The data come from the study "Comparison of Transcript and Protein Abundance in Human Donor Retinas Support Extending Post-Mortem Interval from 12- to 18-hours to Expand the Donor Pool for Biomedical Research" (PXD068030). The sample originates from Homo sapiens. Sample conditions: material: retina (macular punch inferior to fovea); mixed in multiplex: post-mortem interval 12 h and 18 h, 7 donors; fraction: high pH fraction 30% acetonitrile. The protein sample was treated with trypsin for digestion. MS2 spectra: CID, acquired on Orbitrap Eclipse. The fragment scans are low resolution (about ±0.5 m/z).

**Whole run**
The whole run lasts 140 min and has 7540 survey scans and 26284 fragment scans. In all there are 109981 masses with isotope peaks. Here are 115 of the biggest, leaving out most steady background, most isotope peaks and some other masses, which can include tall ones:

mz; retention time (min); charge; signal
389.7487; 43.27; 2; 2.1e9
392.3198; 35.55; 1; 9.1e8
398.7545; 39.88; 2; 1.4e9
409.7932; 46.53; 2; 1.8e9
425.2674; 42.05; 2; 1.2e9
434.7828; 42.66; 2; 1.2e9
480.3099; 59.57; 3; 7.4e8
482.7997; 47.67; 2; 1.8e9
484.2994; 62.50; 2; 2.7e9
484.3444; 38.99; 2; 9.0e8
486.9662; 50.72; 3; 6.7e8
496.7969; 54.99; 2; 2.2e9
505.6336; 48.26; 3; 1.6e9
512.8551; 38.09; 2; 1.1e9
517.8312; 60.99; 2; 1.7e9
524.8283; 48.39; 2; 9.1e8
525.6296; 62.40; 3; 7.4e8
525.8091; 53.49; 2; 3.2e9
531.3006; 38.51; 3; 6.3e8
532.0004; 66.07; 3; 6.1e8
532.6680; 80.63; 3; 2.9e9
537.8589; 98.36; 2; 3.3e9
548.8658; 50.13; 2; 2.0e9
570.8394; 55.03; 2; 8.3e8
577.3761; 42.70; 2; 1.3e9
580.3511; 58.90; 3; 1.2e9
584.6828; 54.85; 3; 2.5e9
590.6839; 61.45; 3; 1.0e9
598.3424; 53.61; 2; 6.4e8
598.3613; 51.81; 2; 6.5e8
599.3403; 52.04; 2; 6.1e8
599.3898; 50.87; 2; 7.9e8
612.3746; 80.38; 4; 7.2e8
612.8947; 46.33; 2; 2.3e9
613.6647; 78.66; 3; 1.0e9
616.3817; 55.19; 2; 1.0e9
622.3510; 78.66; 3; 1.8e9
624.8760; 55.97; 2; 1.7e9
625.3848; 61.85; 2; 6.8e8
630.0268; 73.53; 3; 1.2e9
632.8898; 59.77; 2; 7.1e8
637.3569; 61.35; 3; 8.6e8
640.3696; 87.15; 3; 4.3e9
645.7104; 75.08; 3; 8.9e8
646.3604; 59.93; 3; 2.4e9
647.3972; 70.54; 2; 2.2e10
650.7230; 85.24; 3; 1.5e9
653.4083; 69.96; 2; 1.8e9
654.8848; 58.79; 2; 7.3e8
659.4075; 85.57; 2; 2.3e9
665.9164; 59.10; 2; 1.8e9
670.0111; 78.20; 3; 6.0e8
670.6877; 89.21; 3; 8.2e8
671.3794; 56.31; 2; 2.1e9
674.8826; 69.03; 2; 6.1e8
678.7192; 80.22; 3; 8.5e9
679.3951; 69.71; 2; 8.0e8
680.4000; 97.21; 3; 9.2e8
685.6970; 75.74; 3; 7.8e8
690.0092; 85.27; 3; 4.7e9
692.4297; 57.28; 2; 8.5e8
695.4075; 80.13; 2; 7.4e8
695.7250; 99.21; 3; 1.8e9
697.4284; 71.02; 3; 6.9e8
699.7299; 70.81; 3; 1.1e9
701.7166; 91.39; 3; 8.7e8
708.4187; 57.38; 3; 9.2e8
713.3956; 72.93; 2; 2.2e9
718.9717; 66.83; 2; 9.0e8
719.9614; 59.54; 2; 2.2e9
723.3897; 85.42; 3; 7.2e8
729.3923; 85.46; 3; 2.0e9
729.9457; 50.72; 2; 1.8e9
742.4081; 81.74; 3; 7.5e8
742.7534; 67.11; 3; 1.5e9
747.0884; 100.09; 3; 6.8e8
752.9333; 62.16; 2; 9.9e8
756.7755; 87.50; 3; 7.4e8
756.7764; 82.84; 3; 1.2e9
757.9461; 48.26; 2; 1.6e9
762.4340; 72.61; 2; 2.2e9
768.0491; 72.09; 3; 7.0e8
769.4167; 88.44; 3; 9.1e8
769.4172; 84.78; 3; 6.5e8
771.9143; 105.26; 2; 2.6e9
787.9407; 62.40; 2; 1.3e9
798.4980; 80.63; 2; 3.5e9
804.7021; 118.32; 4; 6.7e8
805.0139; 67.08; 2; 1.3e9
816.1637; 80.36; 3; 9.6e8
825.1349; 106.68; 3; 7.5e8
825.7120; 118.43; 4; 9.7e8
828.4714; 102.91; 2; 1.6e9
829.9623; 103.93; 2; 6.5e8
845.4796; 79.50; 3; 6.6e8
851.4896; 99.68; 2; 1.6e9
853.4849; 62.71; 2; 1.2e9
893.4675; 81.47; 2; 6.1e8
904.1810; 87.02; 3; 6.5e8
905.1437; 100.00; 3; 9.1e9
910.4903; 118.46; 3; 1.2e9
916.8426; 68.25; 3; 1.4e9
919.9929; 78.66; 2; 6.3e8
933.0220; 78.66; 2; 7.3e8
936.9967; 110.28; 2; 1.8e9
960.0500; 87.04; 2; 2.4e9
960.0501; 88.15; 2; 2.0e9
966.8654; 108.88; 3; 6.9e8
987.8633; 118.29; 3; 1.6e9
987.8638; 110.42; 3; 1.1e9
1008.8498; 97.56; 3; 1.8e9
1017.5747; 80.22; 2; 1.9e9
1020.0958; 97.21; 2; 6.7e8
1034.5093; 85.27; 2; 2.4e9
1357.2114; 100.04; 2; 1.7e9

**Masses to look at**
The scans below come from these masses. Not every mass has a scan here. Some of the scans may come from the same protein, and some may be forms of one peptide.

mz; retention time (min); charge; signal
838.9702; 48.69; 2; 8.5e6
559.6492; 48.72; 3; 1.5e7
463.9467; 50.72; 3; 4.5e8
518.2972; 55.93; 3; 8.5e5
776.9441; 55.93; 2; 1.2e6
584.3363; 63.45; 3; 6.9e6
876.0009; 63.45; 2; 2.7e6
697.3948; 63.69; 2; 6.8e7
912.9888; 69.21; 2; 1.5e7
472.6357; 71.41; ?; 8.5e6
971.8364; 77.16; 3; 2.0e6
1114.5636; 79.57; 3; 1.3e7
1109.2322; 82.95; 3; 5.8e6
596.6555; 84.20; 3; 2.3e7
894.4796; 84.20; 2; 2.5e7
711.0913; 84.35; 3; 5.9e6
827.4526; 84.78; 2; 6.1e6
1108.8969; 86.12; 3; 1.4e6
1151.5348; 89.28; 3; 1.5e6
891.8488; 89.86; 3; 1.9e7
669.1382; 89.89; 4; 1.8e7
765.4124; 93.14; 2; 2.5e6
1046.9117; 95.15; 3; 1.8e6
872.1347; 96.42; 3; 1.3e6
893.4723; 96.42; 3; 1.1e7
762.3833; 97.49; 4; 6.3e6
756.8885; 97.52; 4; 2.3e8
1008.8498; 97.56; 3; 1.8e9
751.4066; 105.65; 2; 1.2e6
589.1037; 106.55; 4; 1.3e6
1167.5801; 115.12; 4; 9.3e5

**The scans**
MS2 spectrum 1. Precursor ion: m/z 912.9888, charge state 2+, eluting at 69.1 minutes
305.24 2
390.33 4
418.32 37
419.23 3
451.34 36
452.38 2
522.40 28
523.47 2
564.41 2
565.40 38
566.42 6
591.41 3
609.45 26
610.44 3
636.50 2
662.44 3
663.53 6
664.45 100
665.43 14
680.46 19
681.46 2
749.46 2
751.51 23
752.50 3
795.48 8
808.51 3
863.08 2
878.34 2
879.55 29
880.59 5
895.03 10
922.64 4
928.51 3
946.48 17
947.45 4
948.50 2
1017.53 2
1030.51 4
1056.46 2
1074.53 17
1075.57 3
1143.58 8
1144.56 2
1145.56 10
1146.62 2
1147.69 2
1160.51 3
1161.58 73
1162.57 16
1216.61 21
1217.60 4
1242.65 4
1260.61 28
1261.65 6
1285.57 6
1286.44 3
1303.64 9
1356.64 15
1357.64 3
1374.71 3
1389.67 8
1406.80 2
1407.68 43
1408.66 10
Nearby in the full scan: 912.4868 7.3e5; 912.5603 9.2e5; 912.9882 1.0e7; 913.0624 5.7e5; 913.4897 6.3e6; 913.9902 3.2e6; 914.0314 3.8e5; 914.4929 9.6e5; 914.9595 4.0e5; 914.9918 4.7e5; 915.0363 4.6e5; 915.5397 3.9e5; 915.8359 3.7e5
Peak identities:
mz,ion
390.33,a1
418.32,b1
419.23,b1 isotope
451.34,y1
452.38,y1 isotope
522.40,y2
523.47,y2 isotope
565.40,b2
566.42,b2 isotope
591.41,y3-H2O
609.45,y3
610.44,y3 isotope
636.50,a3
662.44,y4-H2O
664.45,b3
665.43,b3 isotope
680.46,y4
681.46,y4 isotope
751.51,b4
752.50,b4 isotope
795.48,y5
808.51,b5
879.55,b6
880.59,b6 isotope
928.51,y6-H2O
946.48,y6
947.45,y6 isotope
1017.53,y7
1030.51,b7
1056.46,y8-H2O
1074.53,y8
1075.57,y8 isotope
1143.58,y9-H2O
1145.56,b8
1146.62,b8 isotope
1161.58,y9
1162.57,y9 isotope
1216.61,b9
1217.60,b9 isotope
1242.65,y10-H2O
1260.61,y10
1261.65,y10 isotope
1285.57,b10-H2O
1286.44,b10-H2O isotope
1303.64,b10
1356.64,b11-H2O
1357.64,b11-H2O isotope
1374.71,b11
1389.67,y11-H2O
1407.68,y11
1408.66,y11 isotope
Match: [TMTpro]-LFVSGAC[Trioxidation]DASAK[TMTpro]
Reliability: fairly high

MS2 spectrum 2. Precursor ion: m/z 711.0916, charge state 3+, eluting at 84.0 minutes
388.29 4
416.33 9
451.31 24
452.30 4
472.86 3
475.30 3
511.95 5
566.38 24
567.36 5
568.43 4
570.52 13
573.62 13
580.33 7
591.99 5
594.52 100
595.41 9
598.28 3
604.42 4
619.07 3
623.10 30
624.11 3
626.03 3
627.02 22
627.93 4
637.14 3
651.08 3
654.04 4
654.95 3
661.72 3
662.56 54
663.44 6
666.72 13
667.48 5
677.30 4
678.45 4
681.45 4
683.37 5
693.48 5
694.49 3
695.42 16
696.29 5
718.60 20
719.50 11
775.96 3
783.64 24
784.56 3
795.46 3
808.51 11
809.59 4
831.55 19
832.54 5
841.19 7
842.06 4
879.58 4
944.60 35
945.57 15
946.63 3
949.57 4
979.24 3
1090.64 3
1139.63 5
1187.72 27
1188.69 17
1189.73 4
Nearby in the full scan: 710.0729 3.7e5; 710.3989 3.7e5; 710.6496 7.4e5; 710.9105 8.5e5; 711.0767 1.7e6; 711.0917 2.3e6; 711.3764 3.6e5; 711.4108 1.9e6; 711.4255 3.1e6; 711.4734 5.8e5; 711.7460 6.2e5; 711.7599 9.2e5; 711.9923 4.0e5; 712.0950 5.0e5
Peak identities:
mz,ion
416.33,b5^2+
475.30,b2
594.52,y10^2+
604.42,b3
651.08,y11^2+
718.60,b4
719.50,b4 isotope
808.51,b12^2+
831.55,b5
832.54,b5 isotope
944.60,b6
945.57,b6 isotope
979.24,b15^2+
1090.64,y9
1187.72,y10
1188.69,y10 isotope
Match: [TMTpro]-AVENLIPPVQHILLDR
Reliability: high

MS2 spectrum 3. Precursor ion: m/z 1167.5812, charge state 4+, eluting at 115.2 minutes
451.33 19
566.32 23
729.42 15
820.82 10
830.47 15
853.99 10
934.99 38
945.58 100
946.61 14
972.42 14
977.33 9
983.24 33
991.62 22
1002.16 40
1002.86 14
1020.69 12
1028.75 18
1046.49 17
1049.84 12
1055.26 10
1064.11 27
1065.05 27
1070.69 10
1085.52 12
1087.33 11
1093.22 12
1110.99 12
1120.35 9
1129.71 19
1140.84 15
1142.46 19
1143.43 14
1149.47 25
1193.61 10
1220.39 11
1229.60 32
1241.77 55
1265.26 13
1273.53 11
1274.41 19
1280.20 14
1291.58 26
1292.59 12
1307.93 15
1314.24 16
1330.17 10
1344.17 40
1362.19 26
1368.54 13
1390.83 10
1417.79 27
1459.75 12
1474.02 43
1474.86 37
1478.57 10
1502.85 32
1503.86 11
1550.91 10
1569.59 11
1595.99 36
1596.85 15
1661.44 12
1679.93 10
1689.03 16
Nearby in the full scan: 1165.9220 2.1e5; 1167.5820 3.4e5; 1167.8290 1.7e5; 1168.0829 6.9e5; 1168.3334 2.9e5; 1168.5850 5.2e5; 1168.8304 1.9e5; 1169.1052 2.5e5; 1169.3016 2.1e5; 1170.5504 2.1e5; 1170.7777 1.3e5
Peak identities:
mz,ion
451.33,y1
566.32,y2
729.42,y3
820.82,b9^2+
830.47,y4
934.99,b11^2+
945.58,y5
946.61,y5 isotope
991.62,b12^2+
1046.49,y6
1129.71,b14^2+
1229.60,b16^2+
1273.53,y8-H2O
1280.20,b17^2+
1291.58,y8
1292.59,y8 isotope
1417.79,b19^2+
1474.02,b20^2+
1502.85,b21^2+
1595.99,b22^2+
1679.93,b24-H2O^2+
1689.03,b24^2+
Match: [TMTpro]-DGK[TMTpro]PFDEQDEVLM[Oxidation]ESLTQFLGWSVMNTDTYDK[TMTpro]
Reliability: high

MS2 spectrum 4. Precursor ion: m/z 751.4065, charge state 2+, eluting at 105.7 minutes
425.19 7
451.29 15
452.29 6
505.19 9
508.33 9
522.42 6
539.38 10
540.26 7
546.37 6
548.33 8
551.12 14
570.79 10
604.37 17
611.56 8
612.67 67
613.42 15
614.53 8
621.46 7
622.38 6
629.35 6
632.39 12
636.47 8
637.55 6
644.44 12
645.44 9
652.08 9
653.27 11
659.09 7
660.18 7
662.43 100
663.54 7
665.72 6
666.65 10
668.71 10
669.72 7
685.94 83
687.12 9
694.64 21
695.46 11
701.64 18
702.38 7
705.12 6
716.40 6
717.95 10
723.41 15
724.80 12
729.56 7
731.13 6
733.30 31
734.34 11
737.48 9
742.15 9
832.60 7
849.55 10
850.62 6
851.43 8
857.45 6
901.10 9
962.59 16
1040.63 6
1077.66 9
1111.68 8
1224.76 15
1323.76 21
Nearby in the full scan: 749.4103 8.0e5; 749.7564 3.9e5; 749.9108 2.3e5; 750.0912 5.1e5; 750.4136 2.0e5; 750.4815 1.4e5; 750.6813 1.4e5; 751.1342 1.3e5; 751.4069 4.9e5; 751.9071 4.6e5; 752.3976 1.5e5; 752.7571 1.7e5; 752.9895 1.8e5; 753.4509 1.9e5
Peak identities:
mz,ion
425.19,y3
540.26,y4
546.37,b2
645.44,b3
653.27,y5
702.38,b4
832.60,b5-NH3
849.55,b5
850.62,b5 isotope
857.45,y7
962.59,b6
1077.66,b7
1224.76,b8
1323.76,b9
Match: [TMTpro]-LQVGFIDFVC[Carbamidomethyl]
Reliability: fairly high

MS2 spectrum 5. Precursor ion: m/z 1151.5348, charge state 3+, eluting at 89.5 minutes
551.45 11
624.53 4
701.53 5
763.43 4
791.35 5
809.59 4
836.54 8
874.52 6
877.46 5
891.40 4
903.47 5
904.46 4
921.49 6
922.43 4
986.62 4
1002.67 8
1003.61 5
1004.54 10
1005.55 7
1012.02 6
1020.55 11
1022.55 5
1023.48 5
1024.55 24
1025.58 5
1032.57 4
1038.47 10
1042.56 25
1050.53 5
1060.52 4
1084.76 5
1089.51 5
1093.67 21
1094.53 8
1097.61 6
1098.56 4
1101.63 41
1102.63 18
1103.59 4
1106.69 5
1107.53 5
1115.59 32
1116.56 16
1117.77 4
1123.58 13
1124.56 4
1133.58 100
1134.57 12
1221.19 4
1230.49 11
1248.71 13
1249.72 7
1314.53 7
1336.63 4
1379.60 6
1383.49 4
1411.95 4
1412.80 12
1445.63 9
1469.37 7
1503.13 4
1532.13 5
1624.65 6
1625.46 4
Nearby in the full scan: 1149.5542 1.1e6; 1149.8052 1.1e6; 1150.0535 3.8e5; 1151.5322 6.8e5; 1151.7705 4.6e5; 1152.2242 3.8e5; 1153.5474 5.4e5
Peak identities:
mz,ion
551.45,y10^2+
877.46,b4-NH3
986.62,y9-H2O
1004.54,y9
1005.55,y9 isotope
1023.48,b5
1093.67,b15-H2O^2+
1101.63,y10
1123.58,a6
1133.58,b6-H2O
1134.57,b6-H2O isotope
1248.71,y11
1249.72,y11 isotope
1314.53,b7
Match: [TMTpro]-NWC[Carbamidomethyl]EEQYSGGC[Carbamidomethyl]YTTYFPPGILTQYGR as its M+1 isotope
Reliability: fairly high

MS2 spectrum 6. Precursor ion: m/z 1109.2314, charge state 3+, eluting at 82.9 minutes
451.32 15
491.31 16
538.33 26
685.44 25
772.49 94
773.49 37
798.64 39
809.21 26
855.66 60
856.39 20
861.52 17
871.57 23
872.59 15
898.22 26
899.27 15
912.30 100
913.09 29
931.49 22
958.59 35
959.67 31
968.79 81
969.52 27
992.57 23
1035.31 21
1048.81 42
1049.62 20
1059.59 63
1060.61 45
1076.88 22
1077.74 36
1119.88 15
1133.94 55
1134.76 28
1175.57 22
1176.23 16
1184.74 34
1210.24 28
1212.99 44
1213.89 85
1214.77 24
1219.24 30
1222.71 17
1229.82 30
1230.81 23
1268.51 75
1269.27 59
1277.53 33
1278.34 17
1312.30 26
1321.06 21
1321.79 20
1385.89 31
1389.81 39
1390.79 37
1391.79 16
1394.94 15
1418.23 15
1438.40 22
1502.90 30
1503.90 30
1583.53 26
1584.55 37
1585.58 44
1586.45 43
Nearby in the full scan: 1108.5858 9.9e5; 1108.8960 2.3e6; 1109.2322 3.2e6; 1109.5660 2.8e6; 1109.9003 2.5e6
Peak identities:
mz,ion
451.32,y1
491.31,b2
538.33,y2
685.44,y3
772.49,y4
773.49,y4 isotope
798.64,b11^2+
861.52,b5
871.57,y5
872.59,y5 isotope
912.30,b13^2+
958.59,y6
968.79,b14^2+
992.57,b6
1048.81,b15^2+
1059.59,y7
1060.61,y7 isotope
1077.74,b16^2+
1133.94,b17^2+
1175.57,b18-H2O^2+
1184.74,b18^2+
1219.24,b19-H2O^2+
1229.82,y9
1230.81,y9 isotope
1277.53,b20^2+
1312.30,b21-H2O^2+
1321.06,b21^2+
1385.89,b22-H2O^2+
1389.81,y10
1390.79,y10 isotope
1394.94,b22^2+
1418.23,y22^2+
1438.40,b23^2+
1502.90,y11
1503.90,y11 isotope
Match: [TMTpro]-ADQELMTYSHDN[Deamidated]IIC[Carbamidomethyl]GITSVSFSK[TMTpro]
Reliability: medium
Other candidates: [TMTpro]-ADQELMTYSHDNIIC[Carbamidomethyl]GITSVSFSK[TMTpro] as its M+1 isotope [very low]

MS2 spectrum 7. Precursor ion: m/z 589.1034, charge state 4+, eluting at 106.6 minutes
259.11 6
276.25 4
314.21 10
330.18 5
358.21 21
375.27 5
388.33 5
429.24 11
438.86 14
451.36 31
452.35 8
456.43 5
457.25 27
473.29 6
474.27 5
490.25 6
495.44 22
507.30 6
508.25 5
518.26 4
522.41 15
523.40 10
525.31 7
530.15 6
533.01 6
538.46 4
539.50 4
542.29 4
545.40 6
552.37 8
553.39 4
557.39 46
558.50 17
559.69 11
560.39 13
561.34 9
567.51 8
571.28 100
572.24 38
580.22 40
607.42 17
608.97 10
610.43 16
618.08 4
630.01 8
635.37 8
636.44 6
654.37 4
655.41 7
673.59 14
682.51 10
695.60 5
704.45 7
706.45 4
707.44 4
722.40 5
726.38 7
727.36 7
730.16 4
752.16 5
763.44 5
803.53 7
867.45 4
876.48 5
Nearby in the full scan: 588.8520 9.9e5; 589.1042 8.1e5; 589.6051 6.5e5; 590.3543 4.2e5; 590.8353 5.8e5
Peak identities:
mz,ion
438.86,b5^2+
451.36,y1
452.35,y1 isotope
495.44,b6^2+
552.37,y2
567.51,y8^2+
608.97,y9-H2O^2+
610.43,b8^2+
618.08,y9^2+
673.59,y10-H2O^2+
682.51,y10^2+
704.45,y4-H2O
722.40,y4
763.44,b4
876.48,b5
Match: [TMTpro]-TVEELLETGLIQVATK[TMTpro] as its M+1 isotope
Reliability: high

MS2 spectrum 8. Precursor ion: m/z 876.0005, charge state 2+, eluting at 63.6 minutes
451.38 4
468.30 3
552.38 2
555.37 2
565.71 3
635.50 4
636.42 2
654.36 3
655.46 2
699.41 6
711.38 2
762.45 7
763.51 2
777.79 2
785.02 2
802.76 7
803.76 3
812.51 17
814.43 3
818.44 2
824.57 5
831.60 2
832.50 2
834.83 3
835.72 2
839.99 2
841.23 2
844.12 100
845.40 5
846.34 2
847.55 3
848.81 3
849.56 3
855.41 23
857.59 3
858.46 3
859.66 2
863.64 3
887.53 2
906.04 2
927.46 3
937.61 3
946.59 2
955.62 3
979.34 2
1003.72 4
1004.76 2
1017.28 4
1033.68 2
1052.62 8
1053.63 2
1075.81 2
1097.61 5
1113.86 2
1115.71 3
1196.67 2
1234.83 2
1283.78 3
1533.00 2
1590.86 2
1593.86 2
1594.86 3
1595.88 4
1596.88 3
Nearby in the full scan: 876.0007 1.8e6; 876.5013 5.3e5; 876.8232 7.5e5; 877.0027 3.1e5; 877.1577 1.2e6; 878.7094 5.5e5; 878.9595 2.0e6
Peak identities:
mz,ion
451.38,y1
468.30,b1
552.38,y2
555.37,b2
654.36,b3
699.41,y3
711.38,b4
814.43,y4
824.57,b5
927.46,y5
937.61,b6
1052.62,b7
1053.63,b7 isotope
1097.61,y7
1283.78,y9
Match: [TMTpro]-YSVGLLDM[Oxidation]TK[TMTpro]
Reliability: fairly high

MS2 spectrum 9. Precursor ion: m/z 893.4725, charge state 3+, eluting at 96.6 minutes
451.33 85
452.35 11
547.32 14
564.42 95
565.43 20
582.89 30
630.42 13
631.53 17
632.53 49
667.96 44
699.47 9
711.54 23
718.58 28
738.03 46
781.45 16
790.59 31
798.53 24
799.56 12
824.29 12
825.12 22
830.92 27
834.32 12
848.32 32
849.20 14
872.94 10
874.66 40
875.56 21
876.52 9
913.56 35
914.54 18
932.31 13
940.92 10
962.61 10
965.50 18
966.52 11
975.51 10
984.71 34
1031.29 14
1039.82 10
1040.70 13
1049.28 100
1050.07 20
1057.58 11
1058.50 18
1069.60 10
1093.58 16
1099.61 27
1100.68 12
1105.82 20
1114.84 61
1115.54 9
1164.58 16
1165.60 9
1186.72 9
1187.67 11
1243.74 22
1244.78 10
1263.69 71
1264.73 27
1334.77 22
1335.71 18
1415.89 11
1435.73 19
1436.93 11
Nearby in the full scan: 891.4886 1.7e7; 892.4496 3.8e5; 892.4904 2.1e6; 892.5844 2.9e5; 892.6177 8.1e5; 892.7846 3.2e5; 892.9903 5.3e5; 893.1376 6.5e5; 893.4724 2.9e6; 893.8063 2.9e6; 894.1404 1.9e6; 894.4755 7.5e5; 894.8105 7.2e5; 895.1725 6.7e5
Peak identities:
mz,ion
451.33,y1
452.35,y1 isotope
547.32,b8^2+ or y2-NH3
564.42,y2
565.43,y2 isotope
582.89,b9^2+
632.53,b10^2+
667.96,b11^2+
711.54,y3
718.58,b12^2+
738.03,b13-H2O^2+
781.45,b14-H2O^2+ or y4-NH3
790.59,b14^2+ or b5
798.53,y4
799.56,y4 isotope
874.66,b15-H2O^2+
913.56,y5
914.54,y5 isotope
940.92,b16^2+
962.61,b7
975.51,b17-H2O^2+
984.71,b17^2+
1049.28,b18-H2O^2+
1058.50,b18^2+
1093.58,b8
1099.61,y6
1100.68,y6 isotope
1105.82,b19-H2O^2+
1114.84,b19^2+
1164.58,b9
1165.60,b9 isotope
1186.72,y7
1243.74,y8
1244.78,y8 isotope
1263.69,b10
1264.73,b10 isotope
1334.77,b11
1335.71,b11 isotope
1415.89,y10
1435.73,b12
1436.93,b12 isotope
Match: [TMTpro]-LGVTDDGMAVATGSWDSFLK[TMTpro]
Reliability: high

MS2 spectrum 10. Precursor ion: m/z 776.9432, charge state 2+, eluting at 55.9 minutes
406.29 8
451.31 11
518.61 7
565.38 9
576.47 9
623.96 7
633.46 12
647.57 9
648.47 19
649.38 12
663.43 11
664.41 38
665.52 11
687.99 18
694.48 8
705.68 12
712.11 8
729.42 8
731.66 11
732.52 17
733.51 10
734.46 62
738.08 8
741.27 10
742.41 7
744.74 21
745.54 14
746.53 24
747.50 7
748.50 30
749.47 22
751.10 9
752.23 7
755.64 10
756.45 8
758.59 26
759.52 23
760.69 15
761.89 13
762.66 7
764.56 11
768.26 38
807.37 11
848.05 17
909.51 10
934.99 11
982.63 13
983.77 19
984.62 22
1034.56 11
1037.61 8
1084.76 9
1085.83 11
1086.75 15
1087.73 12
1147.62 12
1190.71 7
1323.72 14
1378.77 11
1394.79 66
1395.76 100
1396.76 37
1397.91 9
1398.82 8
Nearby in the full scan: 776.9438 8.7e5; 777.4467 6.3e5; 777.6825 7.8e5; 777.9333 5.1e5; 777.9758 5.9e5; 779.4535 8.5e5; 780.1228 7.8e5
Peak identities:
mz,ion
406.29,b1
633.46,b3
729.42,b4-NH3
746.53,b4
747.50,b4 isotope
768.26,precursor-H2O^2+
807.37,y6
909.51,b5
1034.56,y8
1037.61,b6
1147.62,y9
1378.77,b9
Match: [TMTpro]-TLNIYQNLNR
Reliability: fairly high

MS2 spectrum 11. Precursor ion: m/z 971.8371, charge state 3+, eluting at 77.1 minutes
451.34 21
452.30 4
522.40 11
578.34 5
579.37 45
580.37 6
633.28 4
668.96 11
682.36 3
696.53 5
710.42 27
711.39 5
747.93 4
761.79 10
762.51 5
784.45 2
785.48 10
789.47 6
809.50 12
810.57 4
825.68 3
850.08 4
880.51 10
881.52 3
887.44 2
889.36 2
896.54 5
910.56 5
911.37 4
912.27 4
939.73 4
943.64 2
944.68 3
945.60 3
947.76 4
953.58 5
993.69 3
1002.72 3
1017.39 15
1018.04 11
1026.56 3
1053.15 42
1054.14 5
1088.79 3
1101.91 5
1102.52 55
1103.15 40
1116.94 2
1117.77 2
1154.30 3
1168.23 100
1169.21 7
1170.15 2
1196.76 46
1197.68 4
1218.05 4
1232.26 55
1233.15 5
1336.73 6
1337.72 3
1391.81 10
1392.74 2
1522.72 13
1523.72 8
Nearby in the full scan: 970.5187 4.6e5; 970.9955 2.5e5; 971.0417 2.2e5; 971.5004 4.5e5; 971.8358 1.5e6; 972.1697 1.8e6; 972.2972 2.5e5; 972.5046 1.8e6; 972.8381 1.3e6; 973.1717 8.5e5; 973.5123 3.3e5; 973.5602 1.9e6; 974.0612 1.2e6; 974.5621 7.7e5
Peak identities:
mz,ion
451.34,y1
452.30,y1 isotope
522.40,y2
579.37,y3
580.37,y3 isotope
633.28,b8^2+
668.96,b9^2+
696.53,y11^2+
710.42,y4
711.39,y4 isotope
761.79,b10^2+
789.47,y12^2+
809.50,y5
880.51,y6
881.52,y6 isotope
887.44,b5
896.54,b13^2+
993.69,y7
1017.39,b15^2+
1053.15,b16^2+
1102.52,b7 or b17^2+
1168.23,b18^2+
1196.76,b19^2+
1232.26,b20^2+
1336.73,b9
1337.72,b9 isotope
1391.81,y11
1392.74,y11 isotope
1522.72,b10
1523.72,b10 isotope
Match: [TMTpro]-HLC[Carbamidomethyl]GDTNYAWPTAEIAVMGAK[TMTpro]
Reliability: high

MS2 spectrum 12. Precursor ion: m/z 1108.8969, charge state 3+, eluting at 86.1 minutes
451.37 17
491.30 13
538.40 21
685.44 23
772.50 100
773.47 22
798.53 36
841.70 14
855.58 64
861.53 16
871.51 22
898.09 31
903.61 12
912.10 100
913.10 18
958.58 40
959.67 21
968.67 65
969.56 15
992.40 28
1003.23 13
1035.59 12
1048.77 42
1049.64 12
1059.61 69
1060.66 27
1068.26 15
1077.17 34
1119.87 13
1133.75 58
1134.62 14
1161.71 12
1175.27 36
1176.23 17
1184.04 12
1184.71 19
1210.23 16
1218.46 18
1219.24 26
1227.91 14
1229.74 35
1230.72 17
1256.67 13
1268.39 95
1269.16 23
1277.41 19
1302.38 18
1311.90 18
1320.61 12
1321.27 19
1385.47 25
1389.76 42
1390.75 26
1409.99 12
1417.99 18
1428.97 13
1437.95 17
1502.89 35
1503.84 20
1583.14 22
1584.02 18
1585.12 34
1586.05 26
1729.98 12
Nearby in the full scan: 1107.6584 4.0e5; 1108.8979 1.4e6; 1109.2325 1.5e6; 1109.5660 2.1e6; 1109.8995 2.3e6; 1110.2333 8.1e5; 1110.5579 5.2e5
Peak identities:
mz,ion
451.37,y1
491.30,b2
538.40,y2
685.44,y3
772.50,y4
773.47,y4 isotope
798.53,b11^2+
855.58,b12^2+
861.53,b5
871.51,y5
912.10,b13^2+
958.58,y6
959.67,y6 isotope
968.67,b14^2+
992.40,b6
1048.77,b15^2+
1059.61,y7
1060.66,y7 isotope
1068.26,b16-H2O^2+
1077.17,b16^2+
1133.75,b17^2+
1175.27,b18-H2O^2+
1184.04,b18^2+
1227.91,b19^2+
1229.74,y9
1230.72,y9 isotope
1256.67,b8
1277.41,b20^2+
1311.90,b21-H2O^2+
1320.61,b21^2+
1389.76,y10
1390.75,y10 isotope
1417.99,y22^2+
1437.95,b23^2+
1502.89,y11
1503.84,y11 isotope
1729.98,y13
Match: [TMTpro]-ADQELMTYSHDNIIC[Carbamidomethyl]GITSVSFSK[TMTpro]
Reliability: high

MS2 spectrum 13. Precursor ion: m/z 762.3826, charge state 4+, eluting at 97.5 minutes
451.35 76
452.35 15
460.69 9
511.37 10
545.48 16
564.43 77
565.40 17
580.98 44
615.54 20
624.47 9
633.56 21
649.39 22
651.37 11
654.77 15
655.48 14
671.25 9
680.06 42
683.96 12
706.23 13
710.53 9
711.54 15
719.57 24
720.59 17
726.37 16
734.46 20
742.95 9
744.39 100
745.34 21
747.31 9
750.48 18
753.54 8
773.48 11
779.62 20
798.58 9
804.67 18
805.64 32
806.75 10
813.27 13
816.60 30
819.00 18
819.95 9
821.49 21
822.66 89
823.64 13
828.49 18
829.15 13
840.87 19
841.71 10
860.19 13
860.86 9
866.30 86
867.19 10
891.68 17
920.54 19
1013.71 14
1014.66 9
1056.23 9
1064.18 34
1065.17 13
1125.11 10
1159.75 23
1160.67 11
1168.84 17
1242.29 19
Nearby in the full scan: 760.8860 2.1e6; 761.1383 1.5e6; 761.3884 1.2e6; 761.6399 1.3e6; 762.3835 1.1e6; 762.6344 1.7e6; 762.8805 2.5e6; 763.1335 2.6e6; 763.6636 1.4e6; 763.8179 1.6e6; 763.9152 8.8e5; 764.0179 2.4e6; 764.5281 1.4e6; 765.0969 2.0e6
Compared with scan 9, this peptide measures about 368.11 Da heavier. The peaks in common include that scan's y1, y2, y3 and y4. Moved by the same mass, divided by the ion's charge: scan 9's b16^2+ to 1125.11 (b19^2+ here), b17^2+ to 1168.84 (b20^2+ here), b18^2+ to 1242.29 (b21^2+ here).
Peak identities:
mz,ion
451.35,y1
452.35,y1 isotope
564.43,y2
565.40,y2 isotope
651.37,b3
711.54,y3
719.57,y10^2+
798.58,y4
804.67,y12^2+
805.64,b13^2+
821.49,b5
840.87,b14^2+
891.68,b15^2+
920.54,b6
1013.71,y16^2+
1064.18,y17^2+
1125.11,b19^2+
1168.84,b20^2+
1242.29,b21^2+
Match: [TMTpro]-VSC[Carbamidomethyl]LGVTDDGMAVATGSWDSFLK[TMTpro] + a sodium ion in place of a proton (+21.982 Da) (site open)
Reliability: fairly high

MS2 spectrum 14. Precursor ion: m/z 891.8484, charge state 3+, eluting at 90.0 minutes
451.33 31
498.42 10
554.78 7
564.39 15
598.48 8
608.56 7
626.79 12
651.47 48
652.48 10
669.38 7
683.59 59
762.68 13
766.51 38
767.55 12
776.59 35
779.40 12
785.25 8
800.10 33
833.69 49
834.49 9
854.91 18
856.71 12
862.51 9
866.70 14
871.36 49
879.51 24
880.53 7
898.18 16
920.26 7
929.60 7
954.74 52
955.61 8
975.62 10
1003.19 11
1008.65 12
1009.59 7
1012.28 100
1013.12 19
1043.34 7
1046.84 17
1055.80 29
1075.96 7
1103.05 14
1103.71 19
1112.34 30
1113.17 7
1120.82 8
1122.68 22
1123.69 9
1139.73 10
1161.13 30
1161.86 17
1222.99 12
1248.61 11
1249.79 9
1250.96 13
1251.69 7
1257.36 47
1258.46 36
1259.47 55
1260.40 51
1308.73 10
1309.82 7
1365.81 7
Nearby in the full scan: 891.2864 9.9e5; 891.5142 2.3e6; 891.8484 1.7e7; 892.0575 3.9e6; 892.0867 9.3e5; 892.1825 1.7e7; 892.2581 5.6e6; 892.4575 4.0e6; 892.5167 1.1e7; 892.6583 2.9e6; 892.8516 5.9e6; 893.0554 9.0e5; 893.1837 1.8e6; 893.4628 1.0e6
Peak identities:
mz,ion
451.33,y1
498.42,b3^2+
554.78,b4^2+
564.39,y2
598.48,b5^2+
651.47,y3
652.48,y3 isotope
683.59,b7^2+
766.51,y4
767.55,y4 isotope
776.59,b8^2+
833.69,b9^2+
862.51,y5-NH3
866.70,b2
879.51,y5
880.53,y5 isotope
898.18,b10^2+
954.74,b11^2+
1003.19,b12-H2O^2+
1008.65,y6
1009.59,y6 isotope
1012.28,b12^2+
1046.84,b13-H2O^2+
1055.80,b13^2+
1112.34,b14^2+
1120.82,y14^2+
1122.68,y7
1123.69,y7 isotope
1308.73,y8
1309.82,y8 isotope
1365.81,b7
Match: [TMTpro]-EK[TMTpro]EISGLWNELDSLK[TMTpro]
Reliability: high

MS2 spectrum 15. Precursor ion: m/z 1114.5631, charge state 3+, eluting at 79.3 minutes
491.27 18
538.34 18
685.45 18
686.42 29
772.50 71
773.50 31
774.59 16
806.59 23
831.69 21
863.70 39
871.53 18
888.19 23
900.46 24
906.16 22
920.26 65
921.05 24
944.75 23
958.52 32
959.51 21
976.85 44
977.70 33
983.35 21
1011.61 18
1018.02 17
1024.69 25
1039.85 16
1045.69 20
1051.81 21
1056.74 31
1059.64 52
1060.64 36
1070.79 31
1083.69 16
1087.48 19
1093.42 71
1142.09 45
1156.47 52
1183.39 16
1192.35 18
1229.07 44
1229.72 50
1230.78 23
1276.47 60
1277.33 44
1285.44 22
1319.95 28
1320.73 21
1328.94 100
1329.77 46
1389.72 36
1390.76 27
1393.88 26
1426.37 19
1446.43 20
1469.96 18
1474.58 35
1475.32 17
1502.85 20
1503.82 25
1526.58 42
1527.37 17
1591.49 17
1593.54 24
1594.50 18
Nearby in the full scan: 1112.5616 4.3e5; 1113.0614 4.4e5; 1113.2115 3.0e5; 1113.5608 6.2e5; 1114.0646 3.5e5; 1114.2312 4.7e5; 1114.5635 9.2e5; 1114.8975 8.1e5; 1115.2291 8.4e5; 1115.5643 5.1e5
Peak identities:
mz,ion
491.27,b2
538.34,y2
685.45,y3
772.50,y4
773.50,y4 isotope
806.59,b11^2+
863.70,b12^2+
871.53,y5
920.26,b13^2+
958.52,y6
959.51,y6 isotope
976.85,b14^2+
1059.64,y7
1060.64,y7 isotope
1142.09,b17^2+
1229.72,y9
1230.78,y9 isotope
1328.94,b21^2+
1389.72,y10
1390.76,y10 isotope
1393.88,b22-H2O^2+
1426.37,y22^2+
1446.43,b23^2+
1502.85,y11
Match: [TMTpro]-ADQELM[Oxidation]TYSHDN[Deamidated]IIC[Carbamidomethyl]GITSVSFSK[TMTpro]
Reliability: low
Other candidates: [TMTpro]-ADQELM[Oxidation]TYSHDNIIC[Carbamidomethyl]GITSVSFSK[TMTpro] as its M+1 isotope [very low]; [TMTpro]-ADQ[Deamidated]ELM[Oxidation]TYSHDNIIC[Carbamidomethyl]GITSVSFSK[TMTpro] [very low]

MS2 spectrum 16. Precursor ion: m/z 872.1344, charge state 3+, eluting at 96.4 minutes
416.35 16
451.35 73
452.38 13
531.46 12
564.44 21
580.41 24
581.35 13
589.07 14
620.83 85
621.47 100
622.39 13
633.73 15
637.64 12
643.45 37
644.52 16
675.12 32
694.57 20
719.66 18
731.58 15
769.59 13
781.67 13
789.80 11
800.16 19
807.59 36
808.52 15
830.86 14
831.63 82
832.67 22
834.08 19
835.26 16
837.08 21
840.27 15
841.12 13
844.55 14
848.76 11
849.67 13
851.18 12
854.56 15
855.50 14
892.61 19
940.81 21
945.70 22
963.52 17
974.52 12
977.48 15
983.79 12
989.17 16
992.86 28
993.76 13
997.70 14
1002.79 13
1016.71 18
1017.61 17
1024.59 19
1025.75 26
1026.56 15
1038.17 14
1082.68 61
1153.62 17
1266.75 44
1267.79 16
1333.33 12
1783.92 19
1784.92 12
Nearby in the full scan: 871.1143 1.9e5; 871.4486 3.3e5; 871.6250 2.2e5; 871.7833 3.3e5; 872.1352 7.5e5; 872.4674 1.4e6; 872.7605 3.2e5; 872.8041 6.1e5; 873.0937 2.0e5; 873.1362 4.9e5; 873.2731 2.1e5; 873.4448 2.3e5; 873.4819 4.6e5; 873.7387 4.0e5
Peak identities:
mz,ion
416.35,y5^2+
451.35,y1
564.44,y2
589.07,y8^2+
621.47,y3
622.39,y3 isotope
675.12,y10^2+
694.57,b3
731.58,y11^2+
800.16,b11^2+
807.59,b4
808.52,b4 isotope
831.63,y5
832.67,y5 isotope
892.61,b13^2+
945.70,y6
997.70,b15^2+
1016.71,y7
1024.59,b6
1153.62,b7
1266.75,b8
1267.79,b8 isotope
1783.92,b13
1784.92,b13 isotope
Match: [TMTpro]-FELLGC[Carbamidomethyl]ELN[Deamidated]GC[Carbamidomethyl]ANPLGLK[TMTpro]
Reliability: fairly high

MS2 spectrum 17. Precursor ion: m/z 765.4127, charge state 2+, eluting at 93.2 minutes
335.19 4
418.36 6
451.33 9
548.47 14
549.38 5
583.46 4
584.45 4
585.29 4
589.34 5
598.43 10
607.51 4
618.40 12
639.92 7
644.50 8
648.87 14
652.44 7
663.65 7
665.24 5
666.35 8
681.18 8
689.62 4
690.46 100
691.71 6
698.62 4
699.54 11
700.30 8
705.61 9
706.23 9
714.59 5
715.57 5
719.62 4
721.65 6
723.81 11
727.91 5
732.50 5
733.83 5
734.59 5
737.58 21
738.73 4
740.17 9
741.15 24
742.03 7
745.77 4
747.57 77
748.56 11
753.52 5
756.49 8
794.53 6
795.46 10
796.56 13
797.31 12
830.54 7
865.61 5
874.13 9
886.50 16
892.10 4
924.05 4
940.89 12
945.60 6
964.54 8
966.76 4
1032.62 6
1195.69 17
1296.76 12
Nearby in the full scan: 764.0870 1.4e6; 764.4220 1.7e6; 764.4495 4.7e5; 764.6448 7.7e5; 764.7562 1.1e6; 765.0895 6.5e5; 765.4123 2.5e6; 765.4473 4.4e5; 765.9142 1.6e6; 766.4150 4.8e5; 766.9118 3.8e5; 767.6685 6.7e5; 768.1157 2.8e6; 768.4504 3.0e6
Peak identities:
mz,ion
335.19,y3
418.36,b1
585.29,y5
644.50,b3
756.49,precursor-H2O^2+
830.54,b4
886.50,y7
945.60,b5
1032.62,b6
1195.69,b7
1296.76,b8
Match: [TMTpro]-LIIWDSYTTN
Reliability: fairly high

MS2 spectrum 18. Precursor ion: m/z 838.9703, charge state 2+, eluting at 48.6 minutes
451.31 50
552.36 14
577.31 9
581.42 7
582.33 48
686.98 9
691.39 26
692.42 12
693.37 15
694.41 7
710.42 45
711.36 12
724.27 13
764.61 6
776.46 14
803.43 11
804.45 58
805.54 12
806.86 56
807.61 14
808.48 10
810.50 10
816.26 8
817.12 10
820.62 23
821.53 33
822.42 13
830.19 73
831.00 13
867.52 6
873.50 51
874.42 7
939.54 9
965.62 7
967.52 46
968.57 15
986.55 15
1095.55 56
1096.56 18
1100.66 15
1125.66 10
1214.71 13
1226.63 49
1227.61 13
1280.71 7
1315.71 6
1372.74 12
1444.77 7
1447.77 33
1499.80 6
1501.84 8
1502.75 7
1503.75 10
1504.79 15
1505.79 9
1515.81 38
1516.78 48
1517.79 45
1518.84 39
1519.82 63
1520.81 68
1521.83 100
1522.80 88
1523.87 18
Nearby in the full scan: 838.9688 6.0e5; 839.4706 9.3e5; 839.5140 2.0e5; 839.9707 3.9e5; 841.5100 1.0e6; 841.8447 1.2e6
Peak identities:
mz,ion
451.31,y1
577.31,b3
582.33,y2
691.39,b4
693.37,y3-NH3
694.41,y3-NH3 isotope
710.42,y3
711.36,y3 isotope
776.46,a5
804.45,b5
805.54,b5 isotope
830.19,precursor-H2O^2+
873.50,y4
874.42,y4 isotope
939.54,a6
967.52,b6
968.57,b6 isotope
986.55,y5
1095.55,b7
1096.56,b7 isotope
1100.66,y6
1214.71,y7
1226.63,b8
1227.61,b8 isotope
1315.71,y8
Match: [TMTpro]-GTNNLYQMK[TMTpro]
Reliability: high

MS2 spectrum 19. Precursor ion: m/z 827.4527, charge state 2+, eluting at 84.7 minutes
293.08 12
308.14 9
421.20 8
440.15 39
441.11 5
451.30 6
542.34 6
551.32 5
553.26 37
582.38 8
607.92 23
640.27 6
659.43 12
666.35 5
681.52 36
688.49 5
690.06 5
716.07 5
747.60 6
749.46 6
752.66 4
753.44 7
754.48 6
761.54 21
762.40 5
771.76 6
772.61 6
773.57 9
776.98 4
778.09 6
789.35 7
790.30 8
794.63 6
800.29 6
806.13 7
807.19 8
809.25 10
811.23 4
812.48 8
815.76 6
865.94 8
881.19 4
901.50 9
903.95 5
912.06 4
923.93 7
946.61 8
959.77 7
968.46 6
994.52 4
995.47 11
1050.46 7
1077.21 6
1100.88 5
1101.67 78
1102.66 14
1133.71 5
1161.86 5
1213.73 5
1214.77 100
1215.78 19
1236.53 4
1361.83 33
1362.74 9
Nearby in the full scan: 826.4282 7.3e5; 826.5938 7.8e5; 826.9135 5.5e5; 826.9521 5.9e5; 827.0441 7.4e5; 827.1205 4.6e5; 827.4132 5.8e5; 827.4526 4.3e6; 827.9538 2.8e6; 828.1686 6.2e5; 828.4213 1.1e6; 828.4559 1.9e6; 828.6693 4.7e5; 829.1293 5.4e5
Peak identities:
mz,ion
293.08,y2
440.15,y3
441.11,y3 isotope
553.26,y4
659.43,b3
666.35,y5
753.44,y6
773.57,b4
901.50,b5
995.47,y8
1101.67,b7
1102.66,b7 isotope
1214.77,b8
1215.78,b8 isotope
1236.53,y10
1361.83,b9
1362.74,b9 isotope
Match: [TMTpro]-LQINQSIIFC[Carbamidomethyl]N
Reliability: high

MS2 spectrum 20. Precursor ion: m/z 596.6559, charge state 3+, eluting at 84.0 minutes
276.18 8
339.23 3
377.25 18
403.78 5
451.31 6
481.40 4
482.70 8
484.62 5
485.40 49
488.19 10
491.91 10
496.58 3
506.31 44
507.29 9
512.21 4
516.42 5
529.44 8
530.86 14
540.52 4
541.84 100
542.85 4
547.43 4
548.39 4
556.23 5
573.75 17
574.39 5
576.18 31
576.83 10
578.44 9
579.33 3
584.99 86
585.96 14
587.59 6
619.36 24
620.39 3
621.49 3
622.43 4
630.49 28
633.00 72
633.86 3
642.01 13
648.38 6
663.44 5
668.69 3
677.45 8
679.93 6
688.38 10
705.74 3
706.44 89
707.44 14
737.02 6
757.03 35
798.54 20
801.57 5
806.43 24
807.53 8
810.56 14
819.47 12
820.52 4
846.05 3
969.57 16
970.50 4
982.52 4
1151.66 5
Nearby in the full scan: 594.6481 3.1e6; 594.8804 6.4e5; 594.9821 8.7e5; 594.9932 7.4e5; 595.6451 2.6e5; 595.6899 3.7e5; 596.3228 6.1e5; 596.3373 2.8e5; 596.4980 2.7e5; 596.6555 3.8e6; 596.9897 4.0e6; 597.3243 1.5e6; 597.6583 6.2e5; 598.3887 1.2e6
Peak identities:
mz,ion
276.18,y2
377.25,y3
485.40,b5^2+
488.19,y4-H2O
491.91,y8^2+
506.31,y4
507.29,y4 isotope
541.84,b6^2+
556.23,y9^2+
578.44,b2
579.33,b2 isotope
584.99,b7^2+
619.36,y5
620.39,y5 isotope
633.00,b8-H2O^2+
642.01,b8^2+
677.45,b3
688.38,y6-H2O
706.44,y6 or b9^2+
757.03,b10^2+
798.54,b11-H2O^2+
806.43,b4
819.47,y7
820.52,y7 isotope
969.57,b5
970.50,b5 isotope
982.52,y8
1151.66,b7-H2O
Match: [TMTpro]-SWVEYLSLETTR
Reliability: high

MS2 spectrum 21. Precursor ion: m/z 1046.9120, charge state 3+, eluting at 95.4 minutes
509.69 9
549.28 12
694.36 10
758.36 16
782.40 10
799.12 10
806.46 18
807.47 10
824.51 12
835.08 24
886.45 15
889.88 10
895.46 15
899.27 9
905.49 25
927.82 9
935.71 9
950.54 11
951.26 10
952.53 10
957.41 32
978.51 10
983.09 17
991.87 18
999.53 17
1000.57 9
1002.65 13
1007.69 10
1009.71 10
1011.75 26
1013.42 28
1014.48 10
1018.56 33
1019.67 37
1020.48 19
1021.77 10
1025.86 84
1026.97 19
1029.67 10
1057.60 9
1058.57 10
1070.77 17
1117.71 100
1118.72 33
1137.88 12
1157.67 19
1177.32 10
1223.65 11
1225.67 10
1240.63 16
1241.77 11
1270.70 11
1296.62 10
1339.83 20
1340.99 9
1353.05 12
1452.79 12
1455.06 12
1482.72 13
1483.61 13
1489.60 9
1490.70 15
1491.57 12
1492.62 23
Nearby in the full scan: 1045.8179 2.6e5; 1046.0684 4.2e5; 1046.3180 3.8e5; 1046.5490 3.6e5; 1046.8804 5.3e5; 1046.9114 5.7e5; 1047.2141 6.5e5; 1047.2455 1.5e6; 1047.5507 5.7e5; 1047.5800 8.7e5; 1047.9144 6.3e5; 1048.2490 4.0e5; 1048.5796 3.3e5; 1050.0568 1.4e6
Peak identities:
mz,ion
549.28,b2
758.36,y6
806.46,b5
807.47,b5 isotope
835.08,b14-H2O^2+
886.45,y7
905.49,b6
927.82,y16^2+
999.53,y8
1011.75,y18^2+
1018.56,b7
1070.77,b18^2+
1117.71,b8 or y20^2+
1223.65,y10-NH3 or y22^2+
1240.63,y10
1241.77,y10 isotope
1339.83,y11
1340.99,y11 isotope
1353.05,b23^2+ or y25^2+
1452.79,y12
Match: [TMTpro]-EDGSIVIVPATQTAIVQLLQGEHM[Oxidation]LR
Reliability: high

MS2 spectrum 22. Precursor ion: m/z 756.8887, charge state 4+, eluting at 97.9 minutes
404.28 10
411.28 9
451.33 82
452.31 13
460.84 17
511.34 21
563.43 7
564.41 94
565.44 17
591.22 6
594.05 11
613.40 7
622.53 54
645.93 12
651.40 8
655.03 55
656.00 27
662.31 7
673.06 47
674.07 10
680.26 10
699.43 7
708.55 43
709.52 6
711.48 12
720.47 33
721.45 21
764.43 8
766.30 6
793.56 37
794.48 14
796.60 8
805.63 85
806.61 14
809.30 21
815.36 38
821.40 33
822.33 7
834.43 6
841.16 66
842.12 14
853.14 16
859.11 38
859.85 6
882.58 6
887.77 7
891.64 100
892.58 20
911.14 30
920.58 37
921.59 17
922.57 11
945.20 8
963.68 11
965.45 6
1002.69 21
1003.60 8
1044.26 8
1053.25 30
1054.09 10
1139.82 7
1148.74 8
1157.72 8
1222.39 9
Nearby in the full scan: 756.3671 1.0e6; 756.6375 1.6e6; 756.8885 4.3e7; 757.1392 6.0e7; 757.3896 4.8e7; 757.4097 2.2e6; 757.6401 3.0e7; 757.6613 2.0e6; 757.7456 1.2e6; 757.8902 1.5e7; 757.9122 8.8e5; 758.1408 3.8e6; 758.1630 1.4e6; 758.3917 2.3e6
Compared with scan 13, the neutral mass is about 21.98 Da lighter. Shared peaks include that scan's b5, b6, b13^2+, b14^2+, b15^2+, y1, y2 and y3. Moved by the same mass, divided by the ion's charge: scan 13's b20^2+ to 1157.72, y10^2+ to 708.55, y12^2+ to 793.56, y16^2+ to 1002.69, y17^2+ to 1053.25.
Peak identities:
mz,ion
404.28,b1
451.33,y1
452.31,y1 isotope
564.41,y2
565.44,y2 isotope
594.05,y7^2+
622.53,y8^2+
651.40,b3
673.06,y9^2+
708.55,y10^2+
711.48,y3
720.47,b11^2+
764.43,b4
793.56,y12^2+
796.60,b13-H2O^2+
805.63,b13^2+
821.40,b5
822.33,b5 isotope
841.16,b14^2+
859.11,y13^2+
882.58,b15-H2O^2+
887.77,y14^2+
891.64,b15^2+
911.14,b16-H2O^2+
920.58,b6
921.59,b6 isotope
945.20,y15^2+
963.68,b17^2+
1002.69,y16^2+
1053.25,y17^2+
1148.74,b20-H2O^2+
1157.72,b20^2+
Match: [TMTpro]-VSC[Carbamidomethyl]LGVTDDGMAVATGSWDSFLK[TMTpro]
Reliability: high

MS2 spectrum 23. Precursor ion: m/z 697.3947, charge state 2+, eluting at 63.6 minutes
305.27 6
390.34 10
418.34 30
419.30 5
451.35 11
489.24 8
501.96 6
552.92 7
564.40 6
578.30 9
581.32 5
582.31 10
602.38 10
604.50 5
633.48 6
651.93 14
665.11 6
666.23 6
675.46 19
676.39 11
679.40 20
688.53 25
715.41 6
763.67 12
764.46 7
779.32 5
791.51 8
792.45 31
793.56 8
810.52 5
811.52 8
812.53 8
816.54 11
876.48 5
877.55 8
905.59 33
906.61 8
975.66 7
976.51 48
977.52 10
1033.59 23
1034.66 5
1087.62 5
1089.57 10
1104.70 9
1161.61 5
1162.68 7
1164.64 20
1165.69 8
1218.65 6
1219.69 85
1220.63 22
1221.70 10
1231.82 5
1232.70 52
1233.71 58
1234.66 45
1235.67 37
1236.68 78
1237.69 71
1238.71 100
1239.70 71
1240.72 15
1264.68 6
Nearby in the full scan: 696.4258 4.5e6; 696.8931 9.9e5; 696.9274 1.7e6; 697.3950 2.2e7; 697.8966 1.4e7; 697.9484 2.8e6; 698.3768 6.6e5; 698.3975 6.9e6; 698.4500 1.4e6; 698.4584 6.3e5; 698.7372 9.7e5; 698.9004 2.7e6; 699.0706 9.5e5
Peak identities:
mz,ion
390.34,a1
418.34,b1
419.30,b1 isotope
489.24,y4
578.30,b2
602.38,y5
679.40,b3
688.53,precursor-H2O^2+
715.41,y6
792.45,b4
793.56,b4 isotope
816.54,y7
877.55,a5
905.59,b5
906.61,b5 isotope
976.51,y8
977.52,y8 isotope
1033.59,b6
1034.66,b6 isotope
1087.62,b7-NH3
1104.70,b7
1219.69,b8
1220.63,b8 isotope
Match: [TMTpro]-LC[Carbamidomethyl]TLLQADR
Reliability: high

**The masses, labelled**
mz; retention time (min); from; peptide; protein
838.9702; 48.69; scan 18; [TMTpro]-GTNNLYQMK[TMTpro]; PDE6B (or a close relative)
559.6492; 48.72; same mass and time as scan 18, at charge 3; [TMTpro]-GTNNLYQMK[TMTpro]; PDE6B (or a close relative)
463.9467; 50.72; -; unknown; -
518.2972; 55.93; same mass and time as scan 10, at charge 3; [TMTpro]-TLNIYQNLNR; PDE6B
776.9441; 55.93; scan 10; [TMTpro]-TLNIYQNLNR; PDE6B
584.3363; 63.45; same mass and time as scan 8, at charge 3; [TMTpro]-YSVGLLDM[Oxidation]TK[TMTpro]; PDE6B (or a close relative)
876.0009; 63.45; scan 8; [TMTpro]-YSVGLLDM[Oxidation]TK[TMTpro]; PDE6B (or a close relative)
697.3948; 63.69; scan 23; [TMTpro]-LC[Carbamidomethyl]TLLQADR; PDE6B
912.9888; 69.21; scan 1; [TMTpro]-LFVSGAC[Trioxidation]DASAK[TMTpro]; GNB1
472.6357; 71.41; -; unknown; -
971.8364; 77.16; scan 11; [TMTpro]-HLC[Carbamidomethyl]GDTNYAWPTAEIAVMGAK[TMTpro]; PCCB
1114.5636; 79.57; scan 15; [TMTpro]-ADQELM[Oxidation]TYSHDN[Deamidated]IIC[Carbamidomethyl]GITSVSFSK[TMTpro] (only a guess); GNB1, if the peptide is right
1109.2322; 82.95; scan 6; [TMTpro]-ADQELMTYSHDN[Deamidated]IIC[Carbamidomethyl]GITSVSFSK[TMTpro] (uncertain); GNB1, if the peptide is right
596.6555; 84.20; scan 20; [TMTpro]-SWVEYLSLETTR; PDE6B
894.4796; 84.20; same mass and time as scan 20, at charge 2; [TMTpro]-SWVEYLSLETTR; PDE6B
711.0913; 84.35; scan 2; [TMTpro]-AVENLIPPVQHILLDR; WDR7
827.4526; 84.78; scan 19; [TMTpro]-LQINQSIIFC[Carbamidomethyl]N; DDX6
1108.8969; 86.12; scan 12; [TMTpro]-ADQELMTYSHDNIIC[Carbamidomethyl]GITSVSFSK[TMTpro]; GNB1
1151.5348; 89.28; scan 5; [TMTpro]-NWC[Carbamidomethyl]EEQYSGGC[Carbamidomethyl]YTTYFPPGILTQYGR as its M+1 isotope; MAOB
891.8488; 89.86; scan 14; [TMTpro]-EK[TMTpro]EISGLWNELDSLK[TMTpro]; KTN1
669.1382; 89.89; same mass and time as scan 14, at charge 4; [TMTpro]-EK[TMTpro]EISGLWNELDSLK[TMTpro]; KTN1
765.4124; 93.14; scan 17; [TMTpro]-LIIWDSYTTN; GNB1 (or a close relative)
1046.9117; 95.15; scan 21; [TMTpro]-EDGSIVIVPATQTAIVQLLQGEHM[Oxidation]LR; WDR7
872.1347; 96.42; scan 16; [TMTpro]-FELLGC[Carbamidomethyl]ELN[Deamidated]GC[Carbamidomethyl]ANPLGLK[TMTpro]; MFGE8
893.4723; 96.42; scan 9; [TMTpro]-LGVTDDGMAVATGSWDSFLK[TMTpro]; GNB1 (or a close relative)
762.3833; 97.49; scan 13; [TMTpro]-VSC[Carbamidomethyl]LGVTDDGMAVATGSWDSFLK[TMTpro], carrying a sodium ion in place of a proton (+21.982 Da) at an undetermined site; GNB1 (or a close relative)
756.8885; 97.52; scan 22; [TMTpro]-VSC[Carbamidomethyl]LGVTDDGMAVATGSWDSFLK[TMTpro]; GNB1 (or a close relative)
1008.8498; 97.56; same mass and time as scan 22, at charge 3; [TMTpro]-VSC[Carbamidomethyl]LGVTDDGMAVATGSWDSFLK[TMTpro]; GNB1 (or a close relative)
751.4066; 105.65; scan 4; [TMTpro]-LQVGFIDFVC[Carbamidomethyl]; PDE6B (or a close relative)
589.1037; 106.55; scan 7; [TMTpro]-TVEELLETGLIQVATK[TMTpro] as its M+1 isotope; KTN1
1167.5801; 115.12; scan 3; [TMTpro]-DGK[TMTpro]PFDEQDEVLM[Oxidation]ESLTQFLGWSVMNTDTYDK[TMTpro]; PDE6B

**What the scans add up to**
- Scans 1, 9, 12, 13, 17 and 22: 5 peptides of Guanine nucleotide-binding protein G(I)/G(S)/G(T) subunit beta-1 (GNB1, P62873). These scans cover residues 79-88, 198-209, 257-280 and 315-337 of its 340 residues. 3 of the peptides could also come from a close relative. Scans 6 and 15 may belong here too.
- Scans 2 and 21: 2 peptides of WD repeat-containing protein 7 (WDR7, Q9Y4E6). These scans cover residues 303-318 and 426-451 of its 1490 residues.
- Scans 3, 4, 8, 10, 18, 20 and 23: 7 peptides of Rod cGMP-specific 3',5'-cyclic phosphodiesterase subunit beta (PDE6B, P35913). These scans cover residues 83-91, 273-282, 406-437, 603-611, 641-650, 694-705 and 770-779 of its 854 residues. 3 of the peptides could also come from a close relative.
- Scans 7 and 14: 2 peptides of Kinectin (KTN1, Q86UP2). These scans cover residues 746-761 and 1005-1019 of its 1357 residues.